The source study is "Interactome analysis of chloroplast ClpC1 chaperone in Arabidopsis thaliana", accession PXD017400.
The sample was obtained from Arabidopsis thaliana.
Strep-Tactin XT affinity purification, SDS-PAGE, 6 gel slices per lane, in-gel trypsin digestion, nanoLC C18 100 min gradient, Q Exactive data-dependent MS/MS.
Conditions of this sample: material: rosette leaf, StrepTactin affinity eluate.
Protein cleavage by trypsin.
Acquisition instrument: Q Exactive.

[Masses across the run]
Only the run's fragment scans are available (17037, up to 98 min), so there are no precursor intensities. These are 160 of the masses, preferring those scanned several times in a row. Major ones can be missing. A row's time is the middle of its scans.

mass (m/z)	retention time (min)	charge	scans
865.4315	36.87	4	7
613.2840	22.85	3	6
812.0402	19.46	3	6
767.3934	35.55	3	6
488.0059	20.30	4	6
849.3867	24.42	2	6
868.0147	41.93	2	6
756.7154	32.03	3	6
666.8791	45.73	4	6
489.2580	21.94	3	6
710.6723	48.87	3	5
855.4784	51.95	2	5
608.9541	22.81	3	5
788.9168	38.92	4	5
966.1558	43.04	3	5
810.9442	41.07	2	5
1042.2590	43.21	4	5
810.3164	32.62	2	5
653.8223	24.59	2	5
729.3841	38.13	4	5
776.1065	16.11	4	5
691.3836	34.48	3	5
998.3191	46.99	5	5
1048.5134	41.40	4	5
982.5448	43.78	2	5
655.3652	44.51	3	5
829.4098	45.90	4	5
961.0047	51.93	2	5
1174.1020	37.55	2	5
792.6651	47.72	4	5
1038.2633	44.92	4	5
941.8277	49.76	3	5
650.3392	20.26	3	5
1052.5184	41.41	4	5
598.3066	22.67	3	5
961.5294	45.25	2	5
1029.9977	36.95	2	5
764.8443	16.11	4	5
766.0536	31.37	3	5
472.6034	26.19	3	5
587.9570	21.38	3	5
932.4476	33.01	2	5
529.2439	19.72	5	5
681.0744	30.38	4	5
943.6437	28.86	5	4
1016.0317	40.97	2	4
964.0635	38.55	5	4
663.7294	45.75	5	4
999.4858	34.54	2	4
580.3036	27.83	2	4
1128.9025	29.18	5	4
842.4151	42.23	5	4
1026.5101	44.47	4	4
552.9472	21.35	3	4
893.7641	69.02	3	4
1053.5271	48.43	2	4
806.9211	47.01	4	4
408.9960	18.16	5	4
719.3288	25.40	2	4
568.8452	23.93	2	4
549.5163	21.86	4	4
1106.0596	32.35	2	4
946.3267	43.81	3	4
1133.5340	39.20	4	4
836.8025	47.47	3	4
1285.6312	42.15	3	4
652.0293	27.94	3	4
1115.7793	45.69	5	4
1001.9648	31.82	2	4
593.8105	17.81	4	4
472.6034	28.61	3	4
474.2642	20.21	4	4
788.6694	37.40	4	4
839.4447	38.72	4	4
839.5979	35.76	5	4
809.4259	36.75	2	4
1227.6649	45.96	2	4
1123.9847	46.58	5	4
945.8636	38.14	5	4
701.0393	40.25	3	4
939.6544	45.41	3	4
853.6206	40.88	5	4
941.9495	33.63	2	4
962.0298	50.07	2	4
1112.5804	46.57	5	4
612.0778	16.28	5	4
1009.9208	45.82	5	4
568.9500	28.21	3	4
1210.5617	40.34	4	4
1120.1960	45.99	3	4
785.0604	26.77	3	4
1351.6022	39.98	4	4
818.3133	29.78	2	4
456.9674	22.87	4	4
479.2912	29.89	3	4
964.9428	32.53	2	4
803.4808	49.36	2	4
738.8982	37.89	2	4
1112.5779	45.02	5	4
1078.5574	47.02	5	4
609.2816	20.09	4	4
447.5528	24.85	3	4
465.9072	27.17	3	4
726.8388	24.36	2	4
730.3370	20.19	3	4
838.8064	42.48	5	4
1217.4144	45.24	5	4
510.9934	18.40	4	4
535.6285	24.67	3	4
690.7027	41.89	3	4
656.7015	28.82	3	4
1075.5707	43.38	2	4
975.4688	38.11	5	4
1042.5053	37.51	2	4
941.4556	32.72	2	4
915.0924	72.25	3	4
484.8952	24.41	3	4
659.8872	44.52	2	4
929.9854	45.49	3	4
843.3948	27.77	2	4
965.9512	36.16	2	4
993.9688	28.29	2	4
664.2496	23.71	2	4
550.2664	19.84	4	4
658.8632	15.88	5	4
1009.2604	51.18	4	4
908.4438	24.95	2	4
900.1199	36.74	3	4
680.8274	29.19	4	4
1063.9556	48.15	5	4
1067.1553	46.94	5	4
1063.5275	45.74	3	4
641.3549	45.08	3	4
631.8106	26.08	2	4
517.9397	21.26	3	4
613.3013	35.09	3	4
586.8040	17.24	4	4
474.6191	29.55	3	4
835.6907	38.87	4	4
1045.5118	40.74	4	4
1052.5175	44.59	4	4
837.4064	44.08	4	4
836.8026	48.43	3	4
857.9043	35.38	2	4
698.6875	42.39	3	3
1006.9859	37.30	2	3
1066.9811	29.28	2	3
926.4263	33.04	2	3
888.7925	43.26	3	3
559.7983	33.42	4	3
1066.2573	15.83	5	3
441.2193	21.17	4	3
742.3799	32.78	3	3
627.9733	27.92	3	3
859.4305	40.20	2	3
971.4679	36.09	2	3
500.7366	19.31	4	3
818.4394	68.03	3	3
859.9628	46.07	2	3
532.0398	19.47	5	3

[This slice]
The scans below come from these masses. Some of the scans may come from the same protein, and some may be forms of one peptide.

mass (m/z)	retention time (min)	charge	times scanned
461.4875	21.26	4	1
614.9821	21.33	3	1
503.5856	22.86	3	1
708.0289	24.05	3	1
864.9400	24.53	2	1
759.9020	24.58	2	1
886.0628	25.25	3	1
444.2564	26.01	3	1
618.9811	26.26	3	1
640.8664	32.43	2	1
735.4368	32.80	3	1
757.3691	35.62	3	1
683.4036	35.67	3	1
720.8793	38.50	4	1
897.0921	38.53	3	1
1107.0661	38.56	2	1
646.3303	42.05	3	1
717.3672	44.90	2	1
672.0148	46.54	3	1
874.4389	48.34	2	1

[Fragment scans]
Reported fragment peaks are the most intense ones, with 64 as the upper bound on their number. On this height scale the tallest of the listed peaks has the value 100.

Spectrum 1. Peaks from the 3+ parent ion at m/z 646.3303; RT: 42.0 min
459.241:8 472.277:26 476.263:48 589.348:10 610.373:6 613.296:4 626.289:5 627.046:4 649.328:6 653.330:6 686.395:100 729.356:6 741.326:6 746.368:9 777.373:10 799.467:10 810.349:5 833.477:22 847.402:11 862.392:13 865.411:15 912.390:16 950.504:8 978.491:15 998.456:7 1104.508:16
Peptide candidates:
#1 NFNKWGDIEFPLPFGR - fairly confident, 90%
Matched peaks: y4-NH3 (459.24), y4 (476.26), y5 (589.35), b10 2+ (626.29), y6 (686.40), b6-H2O (729.36), y7 (833.48), b7 (862.39), b9 (1104.51)

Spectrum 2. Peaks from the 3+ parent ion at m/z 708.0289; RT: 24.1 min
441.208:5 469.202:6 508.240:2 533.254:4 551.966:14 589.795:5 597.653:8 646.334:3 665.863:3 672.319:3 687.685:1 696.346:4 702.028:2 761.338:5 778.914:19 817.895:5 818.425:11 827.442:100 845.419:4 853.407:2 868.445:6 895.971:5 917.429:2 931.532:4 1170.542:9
Peptide candidates:
#1 TTEHPPEQDRPGVIGSVFR - fairly confident, 90%
Matched peaks: a4 (441.21), b4 (469.20), y16 3+ (597.65), y12 2+ (665.86), parent-H2O 3+ (702.03), y14 2+ (778.91), y15-H2O 2+ (818.43), y15 2+ (827.44), y16 2+ (895.97), y9 (931.53)

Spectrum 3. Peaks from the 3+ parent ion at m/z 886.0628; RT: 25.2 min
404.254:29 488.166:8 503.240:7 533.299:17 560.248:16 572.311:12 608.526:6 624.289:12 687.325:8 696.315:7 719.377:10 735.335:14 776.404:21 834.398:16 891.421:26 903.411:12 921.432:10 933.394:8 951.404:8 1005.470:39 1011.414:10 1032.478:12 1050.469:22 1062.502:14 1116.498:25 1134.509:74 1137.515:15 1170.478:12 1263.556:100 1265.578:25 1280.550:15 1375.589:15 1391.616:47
Peptide candidates:
#1 VSEKQDFSESQQEENDGWETVGK - confident, 99%
Matched peaks: y4 (404.25), int(EEND) (488.17), y9 2+ (503.24), y5 (533.30), b10-H2O 2+ (560.25), b5 (572.31), b11-H2O 2+ (624.29), b6 (687.33), y12 2+ (696.32), y6 (719.38), y7 (776.40), b7 (834.40), y8 (891.42), b8-H2O (903.41), b8 (921.43), y9 (1005.47), b9-H2O (1032.48), b9 (1050.47), y10-H2O (1116.50), y10 (1134.51), b10 (1137.52), y11 (1263.56), b11 (1265.58), b12-H2O (1375.59), y12 (1391.62)

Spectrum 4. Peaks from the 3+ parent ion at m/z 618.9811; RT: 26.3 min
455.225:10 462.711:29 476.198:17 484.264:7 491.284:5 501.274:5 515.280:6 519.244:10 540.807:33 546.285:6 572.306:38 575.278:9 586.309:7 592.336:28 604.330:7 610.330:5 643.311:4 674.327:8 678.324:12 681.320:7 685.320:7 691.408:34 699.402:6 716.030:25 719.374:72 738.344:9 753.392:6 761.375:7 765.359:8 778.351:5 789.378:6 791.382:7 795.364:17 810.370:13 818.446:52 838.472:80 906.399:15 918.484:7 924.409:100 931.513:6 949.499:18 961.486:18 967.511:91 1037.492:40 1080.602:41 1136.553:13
Peptide candidates:
#1 NPKDPEGGEIVFGGVDPK - confident, 99%
Matched peaks: b4 (455.23), b9 2+ (462.71), y5 (515.28), b10 2+ (519.24), y6 (572.31), b6 (681.32), y7 (719.37), b7 (738.34), b8 (795.36), y8 (818.45), b9-H2O (906.40), b9 (924.41), b10 (1037.49), b11 (1136.55)
Probably mixed in: GVIEFVTDKTK, charge 2, m/z 618.85; its peaks: y4 (491.28), y7 (838.47), y8 (967.51), y9 (1080.60)

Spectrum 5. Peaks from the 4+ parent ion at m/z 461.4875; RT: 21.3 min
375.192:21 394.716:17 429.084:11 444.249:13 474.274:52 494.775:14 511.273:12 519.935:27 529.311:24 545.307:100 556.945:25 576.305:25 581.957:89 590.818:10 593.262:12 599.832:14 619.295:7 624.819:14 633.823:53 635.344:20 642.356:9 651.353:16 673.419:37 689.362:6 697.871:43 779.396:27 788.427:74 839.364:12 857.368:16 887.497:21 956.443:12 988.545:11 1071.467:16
Peptide candidates:
#1 VGEYKDYTVDKAVEAR - confident, 99%
Matched peaks: y3 (375.19), y7 2+ (394.72), y8 2+ (444.25), y4 (474.27), y9 2+ (494.78), y13 3+ (519.94), y5 (545.31), b15 3+ (556.95), y10 2+ (576.31), y15 3+ (581.96), y11-H2O 2+ (624.82), y11 2+ (633.82), y12-NH3 2+ (689.36), y12 2+ (697.87), y13 2+ (779.40), y7 (788.43), y8 (887.50), b8 (956.44), y9 (988.55)

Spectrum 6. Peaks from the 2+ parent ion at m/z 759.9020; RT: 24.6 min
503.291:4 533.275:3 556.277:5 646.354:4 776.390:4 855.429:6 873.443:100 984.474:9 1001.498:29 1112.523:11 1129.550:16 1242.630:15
Peptide candidates:
#1 IYLQQPSGESQLR - confident, 99%
Matched peaks: y4 (503.29), y10-H2O 2+ (556.28), b5 (646.35), y7 (776.39), y8-H2O (855.43), y8 (873.44), y9-NH3 (984.47), y9 (1001.50), y10-NH3 (1112.52), y10 (1129.55), y11 (1242.63)

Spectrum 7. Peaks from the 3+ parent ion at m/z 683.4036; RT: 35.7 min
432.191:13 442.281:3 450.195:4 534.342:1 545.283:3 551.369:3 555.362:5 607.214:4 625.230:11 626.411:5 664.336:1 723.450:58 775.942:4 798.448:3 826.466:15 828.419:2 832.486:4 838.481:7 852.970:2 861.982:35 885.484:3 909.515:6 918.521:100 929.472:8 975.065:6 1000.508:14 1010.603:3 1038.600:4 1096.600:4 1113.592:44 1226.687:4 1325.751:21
Peptide candidates:
#1 VILATNRIESLDPALLRPG - confident, 99%
Matched peaks: y4 (442.28), int(PALLR) (551.37), y5 (555.36), y7 (723.45), y14 2+ (775.94), y15 2+ (826.47), y8 (838.48), y16-H2O 2+ (852.97), y16 2+ (861.98), y17-H2O 2+ (909.52), y17 2+ (918.52), y18 2+ (975.07), b9 (1010.60), y10 (1038.60), b12 (1325.75)

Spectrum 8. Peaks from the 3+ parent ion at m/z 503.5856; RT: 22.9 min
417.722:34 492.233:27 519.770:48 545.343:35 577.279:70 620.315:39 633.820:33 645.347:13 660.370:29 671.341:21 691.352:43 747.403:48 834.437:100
Peptide candidates:
#1 NQLDGFSSDERIK - confident, 99%
Matched peaks: y7 2+ (417.72), y9 2+ (519.77), y4 (545.34), y10 2+ (577.28), y11 2+ (633.82), y5 (660.37), y6 (747.40), y7 (834.44)

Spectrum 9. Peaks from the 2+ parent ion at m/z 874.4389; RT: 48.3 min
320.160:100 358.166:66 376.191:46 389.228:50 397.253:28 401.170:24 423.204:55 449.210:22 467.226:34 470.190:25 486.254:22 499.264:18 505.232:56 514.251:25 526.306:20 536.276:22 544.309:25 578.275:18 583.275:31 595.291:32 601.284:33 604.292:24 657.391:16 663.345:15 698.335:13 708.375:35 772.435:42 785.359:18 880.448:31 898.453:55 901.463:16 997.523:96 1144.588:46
Peptide candidates:
#1 VADDLSPSIVFIDEID - confident, 99%
Matched peaks: y3-H2O (358.17), b4 (401.17), a5 (486.25), int(FIDE) (505.23), b5 (514.25), b6-H2O (583.28), b6 (601.28), y5 (604.29), b7 (698.34), b8 (785.36), b9-H2O (880.45), b9 (898.45), b10 (997.52), b11 (1144.59)

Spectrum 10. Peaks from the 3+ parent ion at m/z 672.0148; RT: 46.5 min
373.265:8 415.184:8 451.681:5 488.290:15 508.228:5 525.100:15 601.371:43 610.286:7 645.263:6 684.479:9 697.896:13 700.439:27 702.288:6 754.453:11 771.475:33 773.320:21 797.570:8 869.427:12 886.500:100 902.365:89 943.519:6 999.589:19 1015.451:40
Peptide candidates:
#1 GH(+57.02)YTEGAELIDAVLDVVR - doubtful, 30%
#2 GHYTE(+57.02)GAELIDAVLDVVR - doubtful, 20%
#3 (+57.02)-GHYTEGAELIDAVLDVVR - doubtful, 15%
Matched peaks, taking the likeliest candidate: b8 2+ (451.68), y4 (488.29), b9 2+ (508.23), y5 (601.37), b5 (645.26), y6 (700.44), b6 (702.29), y7-NH3 (754.45), y7 (771.48), b7 (773.32), y8 (886.50), b8 (902.37), y9 (999.59), b9 (1015.45)

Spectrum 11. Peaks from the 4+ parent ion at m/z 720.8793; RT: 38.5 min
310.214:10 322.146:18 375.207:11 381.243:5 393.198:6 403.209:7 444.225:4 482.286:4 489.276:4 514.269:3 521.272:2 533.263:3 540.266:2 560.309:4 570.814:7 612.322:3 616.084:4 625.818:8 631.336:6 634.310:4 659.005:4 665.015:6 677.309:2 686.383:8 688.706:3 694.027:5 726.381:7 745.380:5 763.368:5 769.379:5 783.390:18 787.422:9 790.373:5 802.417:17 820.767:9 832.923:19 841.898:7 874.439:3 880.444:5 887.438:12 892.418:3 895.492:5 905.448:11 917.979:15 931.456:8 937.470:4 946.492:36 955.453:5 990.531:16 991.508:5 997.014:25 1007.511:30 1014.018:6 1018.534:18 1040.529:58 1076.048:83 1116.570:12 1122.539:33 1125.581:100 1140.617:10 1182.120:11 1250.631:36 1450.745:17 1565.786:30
Peptide candidates:
#1 YGTVPIVASTGGLVDTVKDGYTGFHIGR - confident, 99%
Matched peaks: int(VPI) (310.21), b3 (322.15), y4 (482.29), y17 3+ (612.32), y11 2+ (625.82), y19 3+ (665.02), y6 (686.38), y20 3+ (694.03), y14 2+ (783.39), y7 (787.42), y24 3+ (820.77), y15 2+ (832.92), y17 2+ (917.98), y18-H2O 2+ (937.47), y18 2+ (946.49), y19 2+ (997.01), y9 (1007.51), y20 2+ (1040.53), y21 2+ (1076.05), y22-H2O 2+ (1116.57), y10 (1122.54), y22 2+ (1125.58), y23 2+ (1182.12), y11 (1250.63), y13 (1450.75), y14 (1565.79)

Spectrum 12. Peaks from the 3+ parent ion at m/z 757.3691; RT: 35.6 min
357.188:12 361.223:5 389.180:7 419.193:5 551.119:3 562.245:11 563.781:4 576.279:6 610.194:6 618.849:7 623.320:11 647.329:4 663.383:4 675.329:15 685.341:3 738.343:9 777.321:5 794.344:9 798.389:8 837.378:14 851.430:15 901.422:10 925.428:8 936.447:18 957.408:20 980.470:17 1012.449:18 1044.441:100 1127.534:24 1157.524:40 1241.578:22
Peptide candidates:
#1 HYNFLPEKNFEIDFDSVR - confident, 99%
Matched peaks: y3 (361.22), b4 (562.25), y5 (623.32), a5 (647.33), b5 (675.33), y11 2+ (685.34), y6 (738.34), y13 2+ (798.39), y7 (851.43), b7 (901.42), y8 (980.47), y9 (1127.53), y10 (1241.58)

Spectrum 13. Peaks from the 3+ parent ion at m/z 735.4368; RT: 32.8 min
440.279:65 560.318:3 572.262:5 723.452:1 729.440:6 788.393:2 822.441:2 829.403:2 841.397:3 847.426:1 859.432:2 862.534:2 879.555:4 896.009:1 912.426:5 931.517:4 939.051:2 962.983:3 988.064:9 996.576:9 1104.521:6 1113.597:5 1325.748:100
Compared with scan 7, the neutral mass is about 156.10 Da heavier. Shared peaks include scan 7's b12. Shifted by that mass, divided by the ion's charge: scan 7's y7 to 879.56 (y8 here), y17 2+ to 996.58 (y18 2+ here).
Peptide candidates:
#1 VILATNRIESLDPALLRPGR - tentative, 60%
Matched peaks: y8 2+ (440.28), parent-H2O 3+ (729.44), y8-NH3 (862.53), y8 (879.56), y16-NH3 2+ (896.01), y17-NH3 2+ (931.52), y18-NH3 2+ (988.06), y18 2+ (996.58), b12 (1325.75)

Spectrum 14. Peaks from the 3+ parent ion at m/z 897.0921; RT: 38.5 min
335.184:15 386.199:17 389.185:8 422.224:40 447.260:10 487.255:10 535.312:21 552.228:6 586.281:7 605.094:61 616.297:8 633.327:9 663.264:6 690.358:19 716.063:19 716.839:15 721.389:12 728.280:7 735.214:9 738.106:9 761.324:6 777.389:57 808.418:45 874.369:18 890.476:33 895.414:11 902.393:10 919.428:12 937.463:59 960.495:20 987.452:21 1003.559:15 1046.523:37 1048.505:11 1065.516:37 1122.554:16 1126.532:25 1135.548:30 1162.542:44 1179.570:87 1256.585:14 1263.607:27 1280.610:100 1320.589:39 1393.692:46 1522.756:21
Peptide candidates:
#1 SAQVTESTDFTELTNQESWLSSTK - confident, 99%
Matched peaks: b4 (386.20), y4 (422.22), b5 (487.26), y5 (535.31), b6 (616.30), y6 (721.39), y7 (808.42), y8 (937.46), y9-NH3 (1048.51), y9 (1065.52), y10-NH3 (1162.54), y10 (1179.57), y11-NH3 (1263.61), y11 (1280.61), y12 (1393.69), y13 (1522.76)

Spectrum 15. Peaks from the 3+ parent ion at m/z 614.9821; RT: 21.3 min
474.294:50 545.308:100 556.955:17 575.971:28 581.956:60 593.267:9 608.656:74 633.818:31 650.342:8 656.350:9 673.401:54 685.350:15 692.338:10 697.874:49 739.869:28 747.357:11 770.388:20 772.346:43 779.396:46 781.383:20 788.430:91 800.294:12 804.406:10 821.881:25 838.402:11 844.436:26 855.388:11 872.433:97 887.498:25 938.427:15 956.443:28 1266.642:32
The same neutral mass as scan 5, at another charge and at about the same time. The peaks in common include that scan's b8, y5, y7, y8, y11 2+, y12 2+, y13 2+ and y15 3+.
Peptide candidates:
#1 VGEYKDYTVDKAVEAR - confident, 99%
Matched peaks: y5 (545.31), y15 3+ (581.96), y11 2+ (633.82), y6 (673.40), b6 (692.34), y12 2+ (697.87), y13-H2O 2+ (770.39), y13 2+ (779.40), y7 (788.43), b7 (855.39), y15 2+ (872.43), y8 (887.50), b8-H2O (938.43), b8 (956.44), y11 (1266.64)

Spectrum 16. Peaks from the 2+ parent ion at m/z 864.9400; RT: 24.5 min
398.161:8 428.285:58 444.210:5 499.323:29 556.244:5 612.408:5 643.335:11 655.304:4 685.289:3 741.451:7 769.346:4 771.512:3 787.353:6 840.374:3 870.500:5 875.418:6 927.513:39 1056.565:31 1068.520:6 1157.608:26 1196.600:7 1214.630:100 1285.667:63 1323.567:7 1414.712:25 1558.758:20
Peptide candidates:
#1 VAGSEAGTEGEEIAPLAK - confident, 99%
Matched peaks: y4 (428.29), b5 (444.21), y5 (499.32), y6 (612.41), y13 2+ (643.34), b8-H2O (655.30), y7 (741.45), y8 (870.50), y9 (927.51), y10 (1056.57), y11 (1157.61), y12-H2O (1196.60), y12 (1214.63), y13 (1285.67), y14 (1414.71), y16 (1558.76)

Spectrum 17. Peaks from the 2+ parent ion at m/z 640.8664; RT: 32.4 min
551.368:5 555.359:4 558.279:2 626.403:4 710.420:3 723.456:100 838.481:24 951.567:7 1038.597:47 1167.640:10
Against scan 7, this peptide measures about 767.47 Da lighter. Shared peaks include scan 7's y5, y7, y8 and y10. Moved by the same mass: scan 7's b12 to 558.28 (b5 here).
Peptide candidates:
#1 IESLDPALLRPG - confident, 99%
Matched peaks: int(PALLR) (551.37), y5 (555.36), b5 (558.28), y6 (626.40), y7 (723.46), y8 (838.48), y9 (951.57), y10 (1038.60), y11 (1167.64)

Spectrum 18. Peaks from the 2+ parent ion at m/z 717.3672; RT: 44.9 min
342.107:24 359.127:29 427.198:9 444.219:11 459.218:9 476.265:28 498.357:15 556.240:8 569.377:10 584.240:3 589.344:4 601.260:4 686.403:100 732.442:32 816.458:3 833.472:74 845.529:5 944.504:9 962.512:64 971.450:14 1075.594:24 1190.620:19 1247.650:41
Against scan 1, the neutral mass is about 503.25 Da lighter. The peaks in common include that scan's y4, y5, y6 and y7. Shifted by that mass: scan 1's b9 to 601.26 (b5 here).
Peptide candidates:
#1 WGDIEFPLPFGR - confident, 99%
Matched peaks: y4 (476.27), y5 (589.34), b5 (601.26), y6 (686.40), y7 (833.47), y8-H2O (944.50), y8 (962.51), y9 (1075.59), y10 (1190.62), y11 (1247.65)

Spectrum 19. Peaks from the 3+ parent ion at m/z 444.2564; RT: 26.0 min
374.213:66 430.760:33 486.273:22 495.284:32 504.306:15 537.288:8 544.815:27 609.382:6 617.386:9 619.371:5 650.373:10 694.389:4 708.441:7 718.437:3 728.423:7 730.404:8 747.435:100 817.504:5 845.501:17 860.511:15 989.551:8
Peptide candidates:
#1 ELVELPLRHPQ - confident, 99%
Matched peaks: y6 2+ (374.21), y7 2+ (430.76), y8-H2O 2+ (486.27), y8 2+ (495.28), int(PLRH) (504.31), y4 (537.29), y9 2+ (544.82), y5 (650.37), y6-NH3 (730.40), y6 (747.44), y7 (860.51), y8 (989.55)

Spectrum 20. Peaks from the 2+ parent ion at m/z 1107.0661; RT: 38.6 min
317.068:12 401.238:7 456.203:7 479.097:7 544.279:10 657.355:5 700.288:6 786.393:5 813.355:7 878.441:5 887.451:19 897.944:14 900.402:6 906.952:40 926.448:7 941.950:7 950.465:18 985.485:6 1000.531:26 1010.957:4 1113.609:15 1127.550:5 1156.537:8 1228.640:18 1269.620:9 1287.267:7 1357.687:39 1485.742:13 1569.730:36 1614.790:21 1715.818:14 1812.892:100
Peptide candidates:
#1 VTLSPTEQEDIITELANDPK - confident, 99%
Matched peaks: b4 (401.24), y4-NH3 (456.20), y5 (544.28), y6 (657.36), y7 (786.39), y8 (887.45), y16-H2O 2+ (897.94), y16 2+ (906.95), y17-NH3 2+ (941.95), y17 2+ (950.47), b9 (985.49), y9 (1000.53), y10 (1113.61), y11 (1228.64), y12 (1357.69), y13 (1485.74), y14 (1614.79), y15 (1715.82), y16 (1812.89)

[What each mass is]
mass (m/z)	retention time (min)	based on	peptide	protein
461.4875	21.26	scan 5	VGEYKDYTVDKAVEAR	ECP63
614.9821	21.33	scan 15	VGEYKDYTVDKAVEAR	ECP63
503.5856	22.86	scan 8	NQLDGFSSDERIK	RPT5A
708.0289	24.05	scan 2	TTEHPPEQDRPGVIGSVFR	ECP63
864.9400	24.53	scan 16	VAGSEAGTEGEEIAPLAK	GBSS1
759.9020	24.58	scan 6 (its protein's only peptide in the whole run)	IYLQQPSGESQLR	Classical AGP protein (Q9LYG2) (rests on one peptide)
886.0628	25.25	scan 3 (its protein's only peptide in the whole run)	VSEKQDFSESQQEENDGWETVGK	Putative serine protease-like protein (Q8RWB6) (rests on one peptide)
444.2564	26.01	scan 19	ELVELPLRHPQ	CDC48A (or a close relative)
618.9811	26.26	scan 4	NPKDPEGGEIVFGGVDPK	APA3
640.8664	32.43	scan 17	IESLDPALLRPG	RPT2A (or a close relative)
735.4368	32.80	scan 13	VILATNRIESLDPALLRPGR (uncertain)	RPT2A (or a close relative), if the peptide is right
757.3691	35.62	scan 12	HYNFLPEKNFEIDFDSVR	CORI3
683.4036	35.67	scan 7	VILATNRIESLDPALLRPG	RPT2A (or a close relative)
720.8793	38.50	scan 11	YGTVPIVASTGGLVDTVKDGYTGFHIGR	GBSS1
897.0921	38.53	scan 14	SAQVTESTDFTELTNQESWLSSTK	ACLA-3
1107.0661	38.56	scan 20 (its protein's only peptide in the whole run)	VTLSPTEQEDIITELANDPK	NOT11 (rests on one peptide)
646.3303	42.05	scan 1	NFNKWGDIEFPLPFGR	ACLA-3
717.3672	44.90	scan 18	WGDIEFPLPFGR	ACLA-3 (or a close relative)
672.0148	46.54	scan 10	GH(+57.02)YTEGAELIDAVLDVVR (only a guess)	TUBB5 (or a close relative), if the peptide is right
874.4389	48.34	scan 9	VADDLSPSIVFIDEID	RPT2A (or a close relative)

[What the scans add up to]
- Scans 1, 14 and 18: 3 peptides of ATP-citrate synthase alpha chain protein 3 (ACLA-3, O80526). These scans cover residues 31-54 and 226-241 of its 424 residues. 1 of the peptides could also come from a close relative.
- Scans 2, 5 and 15: 2 peptides of Late embryogenesis abundant protein ECP63 (ECP63, Q9SKP0). These scans cover residues 42-60 and 205-220 of its 448 residues.
- Scans 7, 9 and 17: 3 peptides of 26S proteasome regulatory subunit 4 homolog A (RPT2A, Q9SZD4). These scans cover residues 276-291 and 330-348 of its 443 residues. Each could also come from a close relative. Scan 13 may belong here too.
- Scans 11 and 16: 2 peptides of Granule-bound starch synthase 1, chloroplastic/amyloplastic (GBSS1, Q9MAQ0). These scans cover residues 498-525 and 587-604 of its 610 residues.